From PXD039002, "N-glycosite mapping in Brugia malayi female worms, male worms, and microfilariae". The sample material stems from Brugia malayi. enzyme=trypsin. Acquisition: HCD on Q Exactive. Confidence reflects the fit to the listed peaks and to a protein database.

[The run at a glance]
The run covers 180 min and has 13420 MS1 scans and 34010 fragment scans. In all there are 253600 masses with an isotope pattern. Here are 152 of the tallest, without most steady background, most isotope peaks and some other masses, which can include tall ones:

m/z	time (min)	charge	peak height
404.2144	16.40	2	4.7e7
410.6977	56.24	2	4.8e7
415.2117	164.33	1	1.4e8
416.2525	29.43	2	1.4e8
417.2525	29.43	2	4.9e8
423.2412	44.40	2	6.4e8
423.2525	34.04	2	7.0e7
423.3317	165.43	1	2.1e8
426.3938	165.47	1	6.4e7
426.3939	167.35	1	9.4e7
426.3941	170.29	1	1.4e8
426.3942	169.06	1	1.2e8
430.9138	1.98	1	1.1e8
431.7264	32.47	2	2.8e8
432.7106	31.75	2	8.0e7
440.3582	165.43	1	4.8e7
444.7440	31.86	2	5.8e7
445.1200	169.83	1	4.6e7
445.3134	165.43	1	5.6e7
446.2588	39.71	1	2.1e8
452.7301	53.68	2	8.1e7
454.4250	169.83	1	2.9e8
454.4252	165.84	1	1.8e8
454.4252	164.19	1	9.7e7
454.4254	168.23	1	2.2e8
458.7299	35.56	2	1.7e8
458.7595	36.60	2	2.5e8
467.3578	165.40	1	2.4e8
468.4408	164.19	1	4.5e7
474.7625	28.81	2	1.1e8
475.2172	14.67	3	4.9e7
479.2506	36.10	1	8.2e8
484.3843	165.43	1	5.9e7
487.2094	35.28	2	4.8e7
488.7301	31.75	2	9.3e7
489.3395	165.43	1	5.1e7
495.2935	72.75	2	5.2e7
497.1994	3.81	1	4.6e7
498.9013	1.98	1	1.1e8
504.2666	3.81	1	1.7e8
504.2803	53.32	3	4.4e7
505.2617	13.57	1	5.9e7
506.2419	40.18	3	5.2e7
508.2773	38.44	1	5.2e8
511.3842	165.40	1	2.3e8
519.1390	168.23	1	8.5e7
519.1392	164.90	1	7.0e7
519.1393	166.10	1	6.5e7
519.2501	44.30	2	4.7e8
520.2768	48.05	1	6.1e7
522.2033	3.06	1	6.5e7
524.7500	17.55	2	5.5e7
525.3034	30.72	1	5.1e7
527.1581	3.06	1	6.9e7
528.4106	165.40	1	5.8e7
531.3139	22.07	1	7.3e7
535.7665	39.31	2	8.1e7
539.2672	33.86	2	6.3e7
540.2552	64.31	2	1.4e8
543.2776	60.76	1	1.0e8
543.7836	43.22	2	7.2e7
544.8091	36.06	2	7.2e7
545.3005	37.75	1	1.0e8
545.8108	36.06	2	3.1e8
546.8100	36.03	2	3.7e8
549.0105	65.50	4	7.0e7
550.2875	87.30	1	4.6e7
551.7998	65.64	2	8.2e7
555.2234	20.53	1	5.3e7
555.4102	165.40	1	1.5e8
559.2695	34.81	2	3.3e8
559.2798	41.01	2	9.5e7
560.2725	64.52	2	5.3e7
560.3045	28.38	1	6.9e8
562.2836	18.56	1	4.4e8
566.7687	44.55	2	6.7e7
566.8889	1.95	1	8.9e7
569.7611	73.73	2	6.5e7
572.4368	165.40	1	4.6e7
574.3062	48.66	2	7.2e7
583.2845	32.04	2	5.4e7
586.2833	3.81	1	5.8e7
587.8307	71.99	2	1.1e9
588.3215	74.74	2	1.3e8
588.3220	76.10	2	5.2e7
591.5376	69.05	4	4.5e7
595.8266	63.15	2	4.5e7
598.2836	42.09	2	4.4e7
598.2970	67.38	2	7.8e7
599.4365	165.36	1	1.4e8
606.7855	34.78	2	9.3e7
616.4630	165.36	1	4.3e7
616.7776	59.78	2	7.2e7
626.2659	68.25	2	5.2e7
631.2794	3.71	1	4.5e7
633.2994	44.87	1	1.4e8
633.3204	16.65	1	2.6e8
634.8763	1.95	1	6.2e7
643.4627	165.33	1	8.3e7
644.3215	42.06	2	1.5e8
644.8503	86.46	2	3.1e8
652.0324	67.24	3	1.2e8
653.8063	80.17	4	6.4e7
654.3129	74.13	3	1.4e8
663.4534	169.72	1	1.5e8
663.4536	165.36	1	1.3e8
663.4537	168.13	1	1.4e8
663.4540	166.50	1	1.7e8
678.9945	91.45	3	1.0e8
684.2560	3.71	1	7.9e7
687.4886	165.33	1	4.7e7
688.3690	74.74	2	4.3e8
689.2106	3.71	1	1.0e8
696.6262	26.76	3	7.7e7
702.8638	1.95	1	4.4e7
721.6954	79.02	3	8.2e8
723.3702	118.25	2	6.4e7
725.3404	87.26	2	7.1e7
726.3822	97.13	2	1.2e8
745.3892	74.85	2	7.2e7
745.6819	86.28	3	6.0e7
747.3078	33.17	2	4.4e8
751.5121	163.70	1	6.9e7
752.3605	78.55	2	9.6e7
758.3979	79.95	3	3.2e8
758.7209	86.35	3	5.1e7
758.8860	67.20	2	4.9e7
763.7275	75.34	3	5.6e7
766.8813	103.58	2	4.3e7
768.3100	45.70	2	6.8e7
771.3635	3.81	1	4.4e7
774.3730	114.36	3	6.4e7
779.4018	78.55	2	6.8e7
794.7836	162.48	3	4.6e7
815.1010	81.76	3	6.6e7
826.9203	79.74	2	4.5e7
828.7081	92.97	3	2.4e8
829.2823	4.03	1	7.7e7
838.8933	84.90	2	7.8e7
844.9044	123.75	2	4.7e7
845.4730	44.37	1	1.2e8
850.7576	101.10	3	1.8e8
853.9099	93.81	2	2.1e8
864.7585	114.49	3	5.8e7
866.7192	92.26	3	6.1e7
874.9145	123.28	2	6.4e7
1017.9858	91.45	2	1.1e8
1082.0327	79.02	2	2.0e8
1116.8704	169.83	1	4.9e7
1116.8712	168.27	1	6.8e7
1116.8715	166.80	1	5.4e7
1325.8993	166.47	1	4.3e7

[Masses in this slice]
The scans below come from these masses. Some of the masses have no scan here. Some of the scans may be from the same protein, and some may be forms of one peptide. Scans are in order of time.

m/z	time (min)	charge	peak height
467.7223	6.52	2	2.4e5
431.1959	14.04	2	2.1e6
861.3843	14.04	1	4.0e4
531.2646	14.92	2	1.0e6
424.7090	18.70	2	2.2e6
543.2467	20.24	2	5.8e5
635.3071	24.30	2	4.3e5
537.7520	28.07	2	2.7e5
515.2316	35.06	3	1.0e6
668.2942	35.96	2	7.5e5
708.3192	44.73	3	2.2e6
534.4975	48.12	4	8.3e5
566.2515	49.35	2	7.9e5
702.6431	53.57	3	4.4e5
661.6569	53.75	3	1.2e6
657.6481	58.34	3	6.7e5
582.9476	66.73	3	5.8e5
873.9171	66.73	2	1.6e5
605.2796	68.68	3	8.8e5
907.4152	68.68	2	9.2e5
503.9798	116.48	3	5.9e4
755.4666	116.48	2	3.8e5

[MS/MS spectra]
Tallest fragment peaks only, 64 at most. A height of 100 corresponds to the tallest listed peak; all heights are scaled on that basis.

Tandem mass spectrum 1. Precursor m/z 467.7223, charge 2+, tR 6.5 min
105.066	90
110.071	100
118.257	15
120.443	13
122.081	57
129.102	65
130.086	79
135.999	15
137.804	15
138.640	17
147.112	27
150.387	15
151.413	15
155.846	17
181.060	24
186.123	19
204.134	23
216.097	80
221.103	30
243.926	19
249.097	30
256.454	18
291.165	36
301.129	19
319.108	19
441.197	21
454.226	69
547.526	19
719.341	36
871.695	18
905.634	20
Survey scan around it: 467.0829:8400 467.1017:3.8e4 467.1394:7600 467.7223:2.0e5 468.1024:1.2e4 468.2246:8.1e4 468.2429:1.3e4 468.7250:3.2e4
Peak annotations: Imm-H (110.071), y1-H2O+ (129.102), y1-NH3+ (130.086), y1+ (147.112), y2-H2O+ (186.123), y2+ (204.134), b2+ (216.097), y3+ (291.165), int HY (301.129), y4+ (454.226), y6+ (719.341)
Best match: SQQHYSGK
Chance of being right: 99%

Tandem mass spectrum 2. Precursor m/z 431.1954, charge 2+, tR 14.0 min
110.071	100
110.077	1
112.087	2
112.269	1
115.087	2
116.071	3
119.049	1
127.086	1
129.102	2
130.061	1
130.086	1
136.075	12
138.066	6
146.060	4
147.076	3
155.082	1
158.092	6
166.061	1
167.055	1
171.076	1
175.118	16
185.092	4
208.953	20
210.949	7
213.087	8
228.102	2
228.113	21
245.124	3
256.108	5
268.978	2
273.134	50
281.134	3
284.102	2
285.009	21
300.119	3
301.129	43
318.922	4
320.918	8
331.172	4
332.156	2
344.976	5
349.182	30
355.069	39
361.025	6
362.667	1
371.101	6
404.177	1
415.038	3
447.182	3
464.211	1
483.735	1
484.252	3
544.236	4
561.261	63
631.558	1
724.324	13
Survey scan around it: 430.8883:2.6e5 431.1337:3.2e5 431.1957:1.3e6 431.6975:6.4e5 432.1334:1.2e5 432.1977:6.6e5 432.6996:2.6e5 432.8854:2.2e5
Peak annotations: Imm-H (110.071), Imm-R-NH3 (112.087), Imm-Y (136.075), y1-NH3+ (158.092), y1+ (175.118), int PD-CO (185.092), int PD (213.087), y2-NH3+ (245.124), a2+ (273.134), y5++ (281.134), int PDS (300.119), b2+ (301.129), y3-H2O+ (331.172), y3-NH3+ (332.156), y3+ (349.182), y6++ (362.667), y4-NH3+ (447.182), y4+ (464.211), y5-NH3+ (544.236), y5+ (561.261), y6+ (724.324)
Best match: HYPDSSR
Chance of being right: 99%

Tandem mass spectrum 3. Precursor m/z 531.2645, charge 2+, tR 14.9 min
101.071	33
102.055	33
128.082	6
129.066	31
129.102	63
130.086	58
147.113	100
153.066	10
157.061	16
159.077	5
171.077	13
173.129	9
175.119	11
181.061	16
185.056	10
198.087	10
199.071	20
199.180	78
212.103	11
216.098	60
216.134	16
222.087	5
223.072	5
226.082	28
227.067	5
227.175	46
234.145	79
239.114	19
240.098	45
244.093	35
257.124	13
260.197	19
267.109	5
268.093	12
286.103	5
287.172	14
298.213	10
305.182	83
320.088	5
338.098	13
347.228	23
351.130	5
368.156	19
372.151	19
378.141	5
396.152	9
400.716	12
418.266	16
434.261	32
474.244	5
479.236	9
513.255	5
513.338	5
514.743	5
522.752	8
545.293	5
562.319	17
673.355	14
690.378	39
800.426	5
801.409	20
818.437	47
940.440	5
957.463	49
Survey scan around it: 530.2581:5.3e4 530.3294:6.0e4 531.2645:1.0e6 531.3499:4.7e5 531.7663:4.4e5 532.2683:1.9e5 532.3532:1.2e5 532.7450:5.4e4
Peak annotations: Imm-Q (101.071), Imm-E (102.055), y1-H2O+ (129.102), y1-NH3+ (130.086), y1+ (147.113), a2+ (216.098), b2-H2O+ (226.082), b2-NH3+ (227.067), b2+ (244.093), y2+ (260.197), y3+ (347.228), b3+ (372.151), y7-H2O++ (400.716), y4+ (434.261), y8++ (474.244), precursor-NH3++ (522.752), y5-NH3+ (545.293), y5+ (562.319), y6-NH3+ (673.355), y6+ (690.378), y7-H2O+ (800.426), y7-NH3+ (801.409), y7+ (818.437)
Best match: NEQQQSSIK
Chance of being right: 99%

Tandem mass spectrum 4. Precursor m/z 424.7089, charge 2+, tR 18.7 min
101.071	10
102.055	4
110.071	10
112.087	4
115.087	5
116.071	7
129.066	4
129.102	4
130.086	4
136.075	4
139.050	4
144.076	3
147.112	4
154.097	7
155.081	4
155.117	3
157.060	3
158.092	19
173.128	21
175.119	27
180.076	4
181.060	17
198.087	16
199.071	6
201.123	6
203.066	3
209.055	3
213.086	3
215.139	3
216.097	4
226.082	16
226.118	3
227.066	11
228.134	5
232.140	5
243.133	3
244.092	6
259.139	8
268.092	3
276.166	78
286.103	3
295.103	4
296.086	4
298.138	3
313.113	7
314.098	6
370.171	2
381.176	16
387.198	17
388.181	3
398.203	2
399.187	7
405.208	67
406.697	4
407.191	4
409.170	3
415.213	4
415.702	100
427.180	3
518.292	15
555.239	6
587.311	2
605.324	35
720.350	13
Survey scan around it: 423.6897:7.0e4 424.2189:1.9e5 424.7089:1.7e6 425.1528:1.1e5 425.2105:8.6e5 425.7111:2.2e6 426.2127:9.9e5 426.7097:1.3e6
Peak annotations: a1+ (101.071), Imm-E (102.055), Imm-R-NH3 (112.087), y1-NH3+ (158.092), int SL-CO (173.128), y1+ (175.119), int SL (201.123), int DS (203.066), int LE-CO (215.139), a2+ (216.097), b2-H2O+ (226.082), b2-NH3+ (227.066), int LE (243.133), b2+ (244.092), y2-NH3+ (259.139), y2+ (276.166), b3-H2O+ (313.113), b3-NH3+ (314.098), y3-H2O+ (387.198), y3-NH3+ (388.181), y3+ (405.208), precursor-H2O++ (415.702), b4-NH3+ (427.180), y4+ (518.292), b5-H2O+ (555.239), y5-H2O+ (587.311), y5+ (605.324), y6+ (720.350)
Best match: QDSLETR
Chance of being right: 99%

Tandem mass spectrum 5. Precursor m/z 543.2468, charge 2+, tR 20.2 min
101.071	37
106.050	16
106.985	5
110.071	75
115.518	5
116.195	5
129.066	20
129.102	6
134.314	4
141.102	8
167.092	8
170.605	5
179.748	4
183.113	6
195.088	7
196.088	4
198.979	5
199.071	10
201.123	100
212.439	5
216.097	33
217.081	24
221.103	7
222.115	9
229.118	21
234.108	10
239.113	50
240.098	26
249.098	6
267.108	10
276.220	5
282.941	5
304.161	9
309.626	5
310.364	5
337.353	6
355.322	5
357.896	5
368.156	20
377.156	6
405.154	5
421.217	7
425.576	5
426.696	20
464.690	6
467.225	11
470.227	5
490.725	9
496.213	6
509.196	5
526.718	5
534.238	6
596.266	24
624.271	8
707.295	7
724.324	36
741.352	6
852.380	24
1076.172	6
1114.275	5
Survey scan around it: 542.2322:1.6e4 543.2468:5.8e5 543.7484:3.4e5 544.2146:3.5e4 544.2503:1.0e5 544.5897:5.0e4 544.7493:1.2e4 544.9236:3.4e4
Peak annotations: Imm-Q (101.071), y1+ (106.050), Imm-H (110.071), a2+ (201.123), y2-H2O+ (216.097), y2-NH3+ (217.081), int TH-H2O (221.103), b2+ (229.118), y2+ (234.108), int TH (239.113), int HE-H2O (249.098), int HE (267.108), int THE (368.156), b7++ (426.696), b4+ (467.225), b8++ (490.725), int THEQ (496.213), precursor-H2O++ (534.238), b5+ (596.266), b6-NH3+ (707.295), b6+ (724.324), b7+ (852.380)
Best match: DLTHEQQQS
Chance of being right: 99%

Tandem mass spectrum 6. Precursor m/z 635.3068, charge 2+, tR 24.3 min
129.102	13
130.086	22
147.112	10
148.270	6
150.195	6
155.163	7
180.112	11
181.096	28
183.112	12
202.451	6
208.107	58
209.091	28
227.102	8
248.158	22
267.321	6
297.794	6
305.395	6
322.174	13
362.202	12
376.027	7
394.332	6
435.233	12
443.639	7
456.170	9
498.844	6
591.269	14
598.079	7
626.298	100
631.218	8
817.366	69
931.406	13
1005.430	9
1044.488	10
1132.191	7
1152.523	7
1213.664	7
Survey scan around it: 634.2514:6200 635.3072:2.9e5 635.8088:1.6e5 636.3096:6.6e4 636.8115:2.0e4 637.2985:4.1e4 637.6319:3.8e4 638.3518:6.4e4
Peak annotations: y1-H2O+ (129.102), y1-NH3+ (130.086), y1+ (147.112), b2-H2O+ (208.107), b2-NH3+ (209.091), int PE (227.102), y2+ (248.158), b3-NH3+ (322.174), y3+ (362.202), b4-H2O+ (435.233), int PEND (456.170), y5+ (591.269), precursor-H2O++ (626.298), y7+ (817.366), y8+ (931.406), b9-NH3+ (1005.430), y9+ (1044.488)
Best match: QPINPENDNTK
Chance of being right: 99%

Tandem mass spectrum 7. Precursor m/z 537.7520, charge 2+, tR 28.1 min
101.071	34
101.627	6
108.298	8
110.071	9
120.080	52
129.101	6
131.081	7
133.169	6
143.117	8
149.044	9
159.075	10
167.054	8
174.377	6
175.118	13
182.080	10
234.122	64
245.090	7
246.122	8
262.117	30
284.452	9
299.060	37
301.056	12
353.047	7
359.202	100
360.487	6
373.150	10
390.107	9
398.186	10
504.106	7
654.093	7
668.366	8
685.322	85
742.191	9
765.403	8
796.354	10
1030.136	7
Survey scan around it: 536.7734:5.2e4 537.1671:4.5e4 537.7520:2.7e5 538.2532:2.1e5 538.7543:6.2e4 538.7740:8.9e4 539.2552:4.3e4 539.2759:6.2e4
Peak annotations: Imm-Q (101.071), Imm-F (120.080), y1+ (175.118), a2+ (234.122), b2-NH3+ (245.090), b2+ (262.117), y3+ (359.202), b3-NH3+ (373.150), y7-H2O++ (398.186), y6+ (685.322), y7-NH3+ (796.354)
Best match: NFQPNDPSR
Chance of being right: 90%

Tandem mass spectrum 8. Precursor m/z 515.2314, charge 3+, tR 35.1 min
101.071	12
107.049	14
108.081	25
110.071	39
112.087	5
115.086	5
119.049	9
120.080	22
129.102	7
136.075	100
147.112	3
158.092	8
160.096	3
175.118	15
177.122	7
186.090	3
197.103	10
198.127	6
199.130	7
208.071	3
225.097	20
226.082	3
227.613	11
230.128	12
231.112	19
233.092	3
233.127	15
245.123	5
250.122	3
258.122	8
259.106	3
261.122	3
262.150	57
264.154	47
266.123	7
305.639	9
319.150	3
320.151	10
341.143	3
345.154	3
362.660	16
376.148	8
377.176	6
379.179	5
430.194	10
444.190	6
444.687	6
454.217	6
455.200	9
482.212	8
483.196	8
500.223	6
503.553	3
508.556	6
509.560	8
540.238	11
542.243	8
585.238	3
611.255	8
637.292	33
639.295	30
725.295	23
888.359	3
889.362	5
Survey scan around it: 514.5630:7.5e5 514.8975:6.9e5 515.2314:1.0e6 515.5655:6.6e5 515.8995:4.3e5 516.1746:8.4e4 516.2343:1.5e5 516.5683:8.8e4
Peak annotations: a1+ (101.071), Imm-H (110.071), Imm-R-NH3 (112.087), Imm-F (120.080), Imm-Y (136.075), y1-NH3+ (158.092), y1+ (175.118), int SH-CO (197.103), int SH (225.097), int YP-CO (233.127), y2-NH3+ (245.123), b2-H2O+ (258.122), b2-NH3+ (259.106), int YP (261.122), y2+ (262.150), int HQ (266.123), b5-H2O++ (305.639), y5++ (319.150), b3-H2O+ (345.154), b6-H2O++ (362.660), int PYD (376.148), y3+ (377.176), b7-H2O++ (444.190), b7-NH3++ (444.687), b4-H2O+ (482.212), b4-NH3+ (483.196), b4+ (500.223), precursor-H2O+++ (508.556), y4+ (540.238), b5-NH3+ (611.255), y5+ (637.292), b6-NH3+ (725.295), b7-NH3+ (888.359), b7-NH3+ isotope (889.362)
Best match: QFSHQNYPYDSR at M+2
Chance of being right: 98%

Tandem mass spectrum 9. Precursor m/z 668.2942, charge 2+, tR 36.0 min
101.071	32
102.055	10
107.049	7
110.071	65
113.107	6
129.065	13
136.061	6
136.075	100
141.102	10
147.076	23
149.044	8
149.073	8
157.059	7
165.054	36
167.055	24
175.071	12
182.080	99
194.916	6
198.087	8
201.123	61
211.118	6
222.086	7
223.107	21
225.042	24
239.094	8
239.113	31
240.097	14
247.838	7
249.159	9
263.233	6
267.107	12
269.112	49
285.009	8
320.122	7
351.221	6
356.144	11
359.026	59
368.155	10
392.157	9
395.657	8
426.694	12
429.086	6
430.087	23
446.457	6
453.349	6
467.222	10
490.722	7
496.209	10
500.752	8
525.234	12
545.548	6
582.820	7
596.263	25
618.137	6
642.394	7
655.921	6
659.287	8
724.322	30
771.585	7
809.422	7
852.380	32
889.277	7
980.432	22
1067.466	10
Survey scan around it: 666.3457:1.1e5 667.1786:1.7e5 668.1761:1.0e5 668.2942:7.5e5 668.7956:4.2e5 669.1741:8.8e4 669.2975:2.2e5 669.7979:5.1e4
Relative to scan 5, this peptide measures about 250.09 Da heavier. Shared peaks include that scan's b4+, b5+, b6+, b7+, b7++ and b8++. Shifted by that mass: scan 5's y1+ to 356.144 (y3+ here).
Peak annotations: Imm-Q (101.071), Imm-E (102.055), Imm-H (110.071), Imm-Y (136.075), int SS-CO (147.076), int SS-H2O (157.059), int SS (175.071), y1+ (182.080), a2+ (201.123), int TH-CO (211.118), int TH (239.113), int HE (267.107), y2+ (269.112), y3+ (356.144), int THE (368.155), b7++ (426.694), b4+ (467.222), b8++ (490.722), int THEQ (496.209), b9-H2O++ (525.234), b5+ (596.263), precursor-H2O++ (659.287), b6+ (724.322), b7+ (852.380), b8+ (980.432), b9+ (1067.466)
Best match: DLTHEQQQSSY
Chance of being right: 99%

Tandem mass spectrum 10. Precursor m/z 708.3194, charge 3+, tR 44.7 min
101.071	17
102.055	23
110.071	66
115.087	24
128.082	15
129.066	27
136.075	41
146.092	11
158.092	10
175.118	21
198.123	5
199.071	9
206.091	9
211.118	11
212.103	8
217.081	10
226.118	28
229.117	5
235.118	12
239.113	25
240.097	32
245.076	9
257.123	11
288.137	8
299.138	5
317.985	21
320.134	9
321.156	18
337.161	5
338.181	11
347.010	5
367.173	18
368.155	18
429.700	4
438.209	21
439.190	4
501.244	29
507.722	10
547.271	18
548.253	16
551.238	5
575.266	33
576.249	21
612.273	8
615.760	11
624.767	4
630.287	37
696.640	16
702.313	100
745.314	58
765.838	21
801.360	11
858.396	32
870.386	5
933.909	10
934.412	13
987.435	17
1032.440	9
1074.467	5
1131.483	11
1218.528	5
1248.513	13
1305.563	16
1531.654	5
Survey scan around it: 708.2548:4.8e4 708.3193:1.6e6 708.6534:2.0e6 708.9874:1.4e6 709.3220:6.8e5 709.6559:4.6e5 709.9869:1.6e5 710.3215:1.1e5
Peak annotations: a1+ (101.071), Imm-E (102.055), Imm-H (110.071), Imm-Y (136.075), y1-NH3+ (158.092), y1+ (175.118), int PQ-CO (198.123), int SE-H2O (199.071), int SE (217.081), int PQ (226.118), int LD (229.117), int HP (235.118), b2-H2O+ (239.113), b2-NH3+ (240.097), int DE (245.076), b2+ (257.123), b5-H2O++ (288.137), y2-NH3+ (321.156), int QAH (337.161), y2+ (338.181), b3-H2O+ (367.173), b3-NH3+ (368.155), y6++ (429.700), b4-H2O+ (438.209), b4-NH3+ (439.190), y3+ (501.244), b5-H2O+ (575.266), b5-NH3+ (576.249), y4-H2O+ (612.273), b12-NH3++ (624.767), y4+ (630.287), precursor-H2O+++ (702.313), y5+ (745.314), y13++ (765.838), b7-NH3+ (801.360), y6+ (858.396), y16++ (933.909), y16++ isotope (934.412), y7+ (987.435), b10-NH3+ (1032.440), y8+ (1074.467), y9+ (1131.483), y10+ (1218.528), b12-NH3+ (1248.513), y11+ (1305.563)
Best match: QQQAHPQSSGSELDEYYR
Chance of being right: 99%

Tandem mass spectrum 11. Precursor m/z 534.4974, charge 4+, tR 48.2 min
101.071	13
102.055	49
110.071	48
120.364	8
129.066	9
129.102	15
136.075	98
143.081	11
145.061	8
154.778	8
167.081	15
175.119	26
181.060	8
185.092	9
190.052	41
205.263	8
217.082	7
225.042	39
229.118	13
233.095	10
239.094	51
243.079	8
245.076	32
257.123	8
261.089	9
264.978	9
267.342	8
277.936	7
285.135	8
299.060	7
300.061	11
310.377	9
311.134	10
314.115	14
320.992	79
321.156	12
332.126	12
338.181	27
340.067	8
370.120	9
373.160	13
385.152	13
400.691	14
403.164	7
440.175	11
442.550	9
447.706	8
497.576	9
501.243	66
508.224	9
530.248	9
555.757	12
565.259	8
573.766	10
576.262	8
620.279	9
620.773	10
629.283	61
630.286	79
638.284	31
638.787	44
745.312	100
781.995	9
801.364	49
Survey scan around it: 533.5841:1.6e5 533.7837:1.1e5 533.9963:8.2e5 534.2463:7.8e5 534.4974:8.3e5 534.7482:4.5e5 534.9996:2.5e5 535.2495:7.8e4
Peak annotations: a1+ (101.071), Imm-E (102.055), Imm-H (110.071), Imm-Y (136.075), int SG (145.061), int PS-H2O (167.081), y1+ (175.119), int PS (185.092), int SE (217.082), int LD (229.118), int DE (245.076), b2+ (257.123), y2-NH3+ (321.156), y2+ (338.181), y5++ (373.160), b7-H2O++ (400.691), y3+ (501.243), b10++ (530.248), b11-NH3++ (565.259), b11++ (573.766), b12-H2O++ (629.283), y4+ (630.286), b12++ (638.284), b12++ isotope (638.787), y5+ (745.312), b7-NH3+ (801.364)
Best match: QQQAHPQPSGSELDEYYR at M+2
Chance of being right: 99%

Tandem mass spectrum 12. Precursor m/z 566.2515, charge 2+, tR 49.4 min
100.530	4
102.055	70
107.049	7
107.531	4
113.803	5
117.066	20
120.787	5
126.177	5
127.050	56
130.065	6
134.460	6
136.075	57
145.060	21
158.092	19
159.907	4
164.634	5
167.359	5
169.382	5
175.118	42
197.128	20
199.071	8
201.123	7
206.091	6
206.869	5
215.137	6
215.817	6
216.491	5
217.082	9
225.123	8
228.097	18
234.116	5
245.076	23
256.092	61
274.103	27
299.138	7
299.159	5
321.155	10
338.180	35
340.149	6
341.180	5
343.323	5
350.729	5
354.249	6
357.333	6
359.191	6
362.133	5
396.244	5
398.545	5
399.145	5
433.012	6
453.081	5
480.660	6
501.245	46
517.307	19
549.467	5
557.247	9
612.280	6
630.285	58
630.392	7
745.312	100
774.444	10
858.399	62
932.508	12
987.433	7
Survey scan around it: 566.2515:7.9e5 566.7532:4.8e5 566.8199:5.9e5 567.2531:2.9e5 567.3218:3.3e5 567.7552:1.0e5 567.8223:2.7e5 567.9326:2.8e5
Relative to scan 10, the neutral mass is about 991.45 Da lighter. Recurring here: scan 10's y1+, y2+, y3+, y4+, y5+, y6+ and y7+.
Peak annotations: Imm-E (102.055), a2+ (117.066), b2-H2O+ (127.050), Imm-Y (136.075), b2+ (145.060), y1-NH3+ (158.092), y1+ (175.118), int SE-H2O (199.071), int SE (217.082), int DE (245.076), b3-H2O+ (256.092), b3+ (274.103), y2-NH3+ (321.155), y2+ (338.180), y3+ (501.245), precursor-H2O++ (557.247), y4-H2O+ (612.280), y4+ (630.285), y5+ (745.312), y6+ (858.399), y7+ (987.433)
Best match: GSELDEYYR
Chance of being right: 99%

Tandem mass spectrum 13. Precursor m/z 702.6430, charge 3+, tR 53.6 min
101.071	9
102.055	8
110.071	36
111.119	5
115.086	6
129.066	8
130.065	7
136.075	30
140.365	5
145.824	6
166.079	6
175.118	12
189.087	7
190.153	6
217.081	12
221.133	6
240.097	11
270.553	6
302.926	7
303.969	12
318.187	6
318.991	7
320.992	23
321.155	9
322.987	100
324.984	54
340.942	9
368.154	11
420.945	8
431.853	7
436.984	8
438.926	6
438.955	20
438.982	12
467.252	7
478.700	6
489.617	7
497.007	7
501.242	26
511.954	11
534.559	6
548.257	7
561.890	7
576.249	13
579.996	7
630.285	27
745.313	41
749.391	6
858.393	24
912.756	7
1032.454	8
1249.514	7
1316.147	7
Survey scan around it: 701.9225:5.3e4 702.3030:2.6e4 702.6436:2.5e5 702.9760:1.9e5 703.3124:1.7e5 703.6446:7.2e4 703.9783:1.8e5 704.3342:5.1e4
Against scan 10, the neutral mass is about 17.03 Da lighter. The peaks in common include scan 10's y1+, y3+, y4+, y5+ and y6+. Shifted by that mass: scan 10's b2+ to 240.097.
Peak annotations: Imm-Q (101.071), Imm-E (102.055), Imm-H (110.071), Imm-Y (136.075), y1+ (175.118), b2+ (240.097), y2-NH3+ (321.155), b3+ (368.154), y3+ (501.242), a5+ (548.257), b5+ (576.249), y4+ (630.285), y5+ (745.313), y6+ (858.393)
Best match: [-17.0265]-QQQAHPQSSGSELDEYYR
Chance of being right: 99%

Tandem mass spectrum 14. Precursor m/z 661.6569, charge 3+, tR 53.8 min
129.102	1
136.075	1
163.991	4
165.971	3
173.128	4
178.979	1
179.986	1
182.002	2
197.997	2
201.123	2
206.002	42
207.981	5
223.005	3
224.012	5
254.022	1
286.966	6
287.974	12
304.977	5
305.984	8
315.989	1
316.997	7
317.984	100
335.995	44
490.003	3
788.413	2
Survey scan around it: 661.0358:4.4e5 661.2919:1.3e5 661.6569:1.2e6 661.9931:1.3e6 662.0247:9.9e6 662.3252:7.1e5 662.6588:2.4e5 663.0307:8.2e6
Peak annotations: y1-H2O+ (129.102), Imm-Y (136.075), a2+ (173.128), b2+ (201.123), y7+ (788.413)
Best match: TVVTTYEEQGSPSEITNK
Chance of being right: 60%

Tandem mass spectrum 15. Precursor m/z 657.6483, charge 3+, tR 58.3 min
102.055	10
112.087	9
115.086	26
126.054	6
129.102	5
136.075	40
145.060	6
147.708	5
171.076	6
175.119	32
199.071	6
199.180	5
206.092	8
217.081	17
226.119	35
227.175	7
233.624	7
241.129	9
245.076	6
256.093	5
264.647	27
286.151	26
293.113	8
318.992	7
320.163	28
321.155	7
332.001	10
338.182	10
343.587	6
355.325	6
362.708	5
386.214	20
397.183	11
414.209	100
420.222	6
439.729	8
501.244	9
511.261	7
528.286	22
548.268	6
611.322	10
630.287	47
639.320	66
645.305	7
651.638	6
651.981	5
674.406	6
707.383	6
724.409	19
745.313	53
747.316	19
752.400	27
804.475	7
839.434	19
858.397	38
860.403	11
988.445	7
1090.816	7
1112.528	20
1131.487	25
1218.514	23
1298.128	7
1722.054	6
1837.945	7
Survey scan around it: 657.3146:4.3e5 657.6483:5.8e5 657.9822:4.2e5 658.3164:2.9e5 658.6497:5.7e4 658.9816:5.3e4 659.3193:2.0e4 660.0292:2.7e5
Peak annotations: Imm-E (102.055), Imm-R-NH3 (112.087), Imm-Y (136.075), int SG (145.060), y1+ (175.119), int SE-H2O (199.071), int SE (217.081), int QP (226.119), int DE (245.076), b2+ (286.151), int EY (293.113), b5++ (320.163), y2-NH3+ (321.155), y2+ (338.182), a3+ (386.214), b3-NH3+ (397.183), b3+ (414.209), b7++ (420.222), b8-H2O++ (439.729), y3+ (501.244), b4+ (511.261), a5+ (611.322), y4+ (630.287), b5+ (639.320), precursor-NH3+++ (651.638), a6+ (724.409), y5+ (745.313), b6+ (752.400), b7+ (839.434), y6+ (858.397), b10+ (1112.528), y9+ (1131.487), y10+ (1218.514)
Best match: REQPQLSGSELDEYYR at M+1
Chance of being right: 99%

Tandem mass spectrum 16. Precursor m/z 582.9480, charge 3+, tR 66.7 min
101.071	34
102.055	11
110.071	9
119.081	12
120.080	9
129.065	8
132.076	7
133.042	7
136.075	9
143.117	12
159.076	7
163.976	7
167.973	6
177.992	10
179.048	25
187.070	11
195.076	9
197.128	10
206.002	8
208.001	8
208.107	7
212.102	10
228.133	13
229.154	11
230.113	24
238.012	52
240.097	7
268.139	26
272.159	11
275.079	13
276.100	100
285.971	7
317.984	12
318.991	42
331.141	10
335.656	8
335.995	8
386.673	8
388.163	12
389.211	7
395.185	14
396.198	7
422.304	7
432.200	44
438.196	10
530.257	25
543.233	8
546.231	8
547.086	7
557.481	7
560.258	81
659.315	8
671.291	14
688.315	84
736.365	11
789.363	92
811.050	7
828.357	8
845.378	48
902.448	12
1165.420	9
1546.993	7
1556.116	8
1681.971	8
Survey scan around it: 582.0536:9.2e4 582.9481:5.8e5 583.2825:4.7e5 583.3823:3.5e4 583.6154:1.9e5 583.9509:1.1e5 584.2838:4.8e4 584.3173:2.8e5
Peak annotations: Imm-Q (101.071), Imm-E (102.055), Imm-C(cam) (133.042), b2+ (159.076), y1+ (179.048), int GE (187.070), int TQ-H2O (212.102), int IN (228.133), int TQ (230.113), b3+ (272.159), int NC[+57.0215] (275.079), y2+ (276.100), int C[+57.0215]LG (331.141), y6-NH3++ (386.673), int INC[+57.0215] (388.163), y6++ (395.185), y3+ (432.200), y13+++ (530.257), y4-NH3+ (543.233), b5+ (546.231), y4+ (560.258), b6+ (659.315), y5-NH3+ (671.291), y5+ (688.315), b13++ (736.365), y6+ (789.363), b8-NH3+ (828.357), b8+ (845.378), y7+ (902.448)
Best match: TGINC[+57.0215]LGEITQQRPC[+57.0215]
Chance of being right: 99%

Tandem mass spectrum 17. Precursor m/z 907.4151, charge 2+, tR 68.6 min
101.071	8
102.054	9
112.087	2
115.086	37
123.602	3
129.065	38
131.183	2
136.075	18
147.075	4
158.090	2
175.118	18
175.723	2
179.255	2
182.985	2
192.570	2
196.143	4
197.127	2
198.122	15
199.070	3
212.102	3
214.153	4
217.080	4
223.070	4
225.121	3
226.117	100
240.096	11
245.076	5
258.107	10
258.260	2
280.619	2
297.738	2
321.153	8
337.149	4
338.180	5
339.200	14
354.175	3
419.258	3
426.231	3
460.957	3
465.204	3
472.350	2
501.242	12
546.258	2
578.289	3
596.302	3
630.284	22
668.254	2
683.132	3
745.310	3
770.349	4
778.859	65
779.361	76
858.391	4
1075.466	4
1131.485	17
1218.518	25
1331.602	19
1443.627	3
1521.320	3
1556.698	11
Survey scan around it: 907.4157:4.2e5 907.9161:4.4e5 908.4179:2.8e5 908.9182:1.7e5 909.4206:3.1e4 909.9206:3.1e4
Compared with scan 12, this peptide measures about 682.33 Da heavier. Recurring here: that scan's y1+, y2+, y3+, y4+, y5+ and y6+.
Peak annotations: Imm-Q (101.071), a1+ (102.054), Imm-R-NH3 (112.087), Imm-Y (136.075), y1-NH3+ (158.090), y1+ (175.118), int QP-CO (198.122), int SE-H2O (199.070), int SE (217.080), int QP (226.117), b2-H2O+ (240.096), int DE (245.076), b2+ (258.107), y2-NH3+ (321.153), b3-H2O+ (337.149), y2+ (338.180), int PQL (339.200), int QPQ (354.175), int PQLS (426.231), b4-H2O+ (465.204), y3+ (501.242), b5-H2O+ (578.289), b5+ (596.302), y4+ (630.284), y5+ (745.310), y13-NH3++ (770.349), y13++ (778.859), y13++ isotope (779.361), y6+ (858.391), y9+ (1131.485), y10+ (1218.518), y11+ (1331.602), y13+ (1556.698)
Best match: EQPQLSGSELDEYYR
Chance of being right: 99%

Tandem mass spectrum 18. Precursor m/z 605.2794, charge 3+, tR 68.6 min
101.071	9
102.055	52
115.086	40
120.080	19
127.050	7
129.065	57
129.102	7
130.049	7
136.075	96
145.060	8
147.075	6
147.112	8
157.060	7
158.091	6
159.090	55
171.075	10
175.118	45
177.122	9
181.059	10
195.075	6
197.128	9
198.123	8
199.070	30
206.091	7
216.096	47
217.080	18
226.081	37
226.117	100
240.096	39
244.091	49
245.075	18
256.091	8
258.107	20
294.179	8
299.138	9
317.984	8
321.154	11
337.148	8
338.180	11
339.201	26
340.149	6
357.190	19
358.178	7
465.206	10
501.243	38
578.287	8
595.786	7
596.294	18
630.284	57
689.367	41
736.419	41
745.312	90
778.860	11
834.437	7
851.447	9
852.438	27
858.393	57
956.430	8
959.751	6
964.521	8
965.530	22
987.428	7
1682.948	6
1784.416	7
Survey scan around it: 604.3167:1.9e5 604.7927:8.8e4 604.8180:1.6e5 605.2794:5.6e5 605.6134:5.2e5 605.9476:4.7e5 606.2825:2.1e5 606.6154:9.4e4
Same neutral mass as scan 17, at another charge and at about the same time. Shared peaks include scan 17's b5+, y1+, y2+, y3+, y4+, y5+, y6+ and y13++.
Peak annotations: Imm-Q (101.071), a1+ (102.055), int SG-H2O (127.050), Imm-Y (136.075), int SG (145.060), y1-NH3+ (158.091), y1+ (175.118), int QP-CO (198.123), int SE-H2O (199.070), int SE (217.080), int QP (226.117), b2-H2O+ (240.096), int DE (245.075), b2+ (258.107), y2-NH3+ (321.154), b3-H2O+ (337.148), y2+ (338.180), int PQL (339.201), b4-H2O+ (465.206), y3+ (501.243), b5-H2O+ (578.287), b5+ (596.294), y4+ (630.284), y5+ (745.312), y13++ (778.860), y6+ (858.393), b9+ (956.430), y7+ (987.428)
Best match: EQPQLSGSELDEYYR
Chance of being right: 99%

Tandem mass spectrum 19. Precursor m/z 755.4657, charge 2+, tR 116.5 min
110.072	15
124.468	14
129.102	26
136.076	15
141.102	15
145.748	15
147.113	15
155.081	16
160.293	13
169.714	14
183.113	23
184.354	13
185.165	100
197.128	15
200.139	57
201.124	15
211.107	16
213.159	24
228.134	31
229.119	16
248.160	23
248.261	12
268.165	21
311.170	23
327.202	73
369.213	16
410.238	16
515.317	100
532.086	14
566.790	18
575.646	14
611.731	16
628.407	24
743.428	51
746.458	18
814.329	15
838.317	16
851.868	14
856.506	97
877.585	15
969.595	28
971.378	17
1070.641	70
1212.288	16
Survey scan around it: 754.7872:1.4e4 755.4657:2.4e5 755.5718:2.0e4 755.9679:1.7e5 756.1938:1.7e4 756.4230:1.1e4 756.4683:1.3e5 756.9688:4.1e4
Peak annotations: y1-H2O+ (129.102), y1+ (147.113), int PG (155.081), a2+ (185.165), int LN-CO (200.139), int ID-CO (201.124), b2+ (213.159), int LN (228.134), int ID (229.119), y2+ (248.160), int LPG (268.165), b3+ (327.202), int PGLT (369.213), y5+ (515.317), y6+ (628.407), y7+ (743.428), precursor-H2O++ (746.458), y8+ (856.506), y9+ (969.595), y10+ (1070.641)
Best match: VLNLTLIDLPGLTK
Chance of being right: 98%

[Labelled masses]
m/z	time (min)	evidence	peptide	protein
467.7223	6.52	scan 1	SQQHYSGK	Thrombospondin type 1 domain containing protein (A0A4E9EZP8)
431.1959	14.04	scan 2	HYPDSSR	Thrombospondin type 1 domain containing protein (A0A4E9EZP8)
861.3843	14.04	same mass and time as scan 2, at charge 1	HYPDSSR	Thrombospondin type 1 domain containing protein (A0A4E9EZP8)
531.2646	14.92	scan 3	NEQQQSSIK	Thrombospondin type 1 domain containing protein (A0A4E9EZP8)
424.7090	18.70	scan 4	QDSLETR	Thrombospondin type 1 domain containing protein (A0A4E9EZP8)
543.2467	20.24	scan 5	DLTHEQQQS	Thrombospondin type 1 domain containing protein (A0A4E9EZP8)
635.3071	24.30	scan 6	QPINPENDNTK	Thrombospondin type 1 domain containing protein (A0A4E9EZP8)
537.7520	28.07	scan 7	NFQPNDPSR	bma-dyn-1.1
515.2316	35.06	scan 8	QFSHQNYPYDSR at M+2	Thrombospondin type 1 domain containing protein (A0A4E9EZP8)
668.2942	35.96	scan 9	DLTHEQQQSSY	Thrombospondin type 1 domain containing protein (A0A4E9EZP8)
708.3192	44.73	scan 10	QQQAHPQSSGSELDEYYR	Thrombospondin type 1 domain containing protein (A0A4E9EZP8)
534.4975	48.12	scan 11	QQQAHPQPSGSELDEYYR at M+2	Thrombospondin type 1 domain containing protein (A0A4E9EZP8)
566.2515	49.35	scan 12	GSELDEYYR	Thrombospondin type 1 domain containing protein (A0A4E9EZP8)
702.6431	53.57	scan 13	[-17.0265]-QQQAHPQSSGSELDEYYR	Thrombospondin type 1 domain containing protein (A0A4E9EZP8)
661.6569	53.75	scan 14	TVVTTYEEQGSPSEITNK (uncertain)	Thrombospondin type 1 domain containing protein (A0A4E9EZP8), if the peptide is right
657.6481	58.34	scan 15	REQPQLSGSELDEYYR at M+1	Thrombospondin type 1 domain containing protein (A0A4E9EZP8)
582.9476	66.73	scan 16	TGINC[+57.0215]LGEITQQRPC[+57.0215]	Thrombospondin type 1 domain containing protein (A0A4E9EZP8)
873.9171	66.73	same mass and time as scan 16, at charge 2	TGINC[+57.0215]LGEITQQRPC[+57.0215]	Thrombospondin type 1 domain containing protein (A0A4E9EZP8)
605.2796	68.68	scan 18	EQPQLSGSELDEYYR	Thrombospondin type 1 domain containing protein (A0A4E9EZP8)
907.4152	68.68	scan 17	EQPQLSGSELDEYYR	Thrombospondin type 1 domain containing protein (A0A4E9EZP8)
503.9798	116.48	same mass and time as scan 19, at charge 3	VLNLTLIDLPGLTK	bma-dyn-1.1
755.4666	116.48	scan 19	VLNLTLIDLPGLTK	bma-dyn-1.1

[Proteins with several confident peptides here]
- Scans 1, 2, 3, 4, 5, 6, 8, 9, 10, 11, 12, 13, 15, 16, 17 and 18: 14 peptides of Thrombospondin type 1 domain containing protein (Bm7870, A0A4E9EZP8). These scans cover residues 353-361, 478-488, 525-536, 642-650, 666-683, 699-716, 995-1018, 1021-1045 and 1077-1091 of its 1112 residues. Scan 14 may belong here too.
- Scans 7 and 19: 2 peptides of Dynamin (bma-dyn-1.1, A0A0J9Y987). These scans cover residues 132-145 and 319-327 of its 844 residues.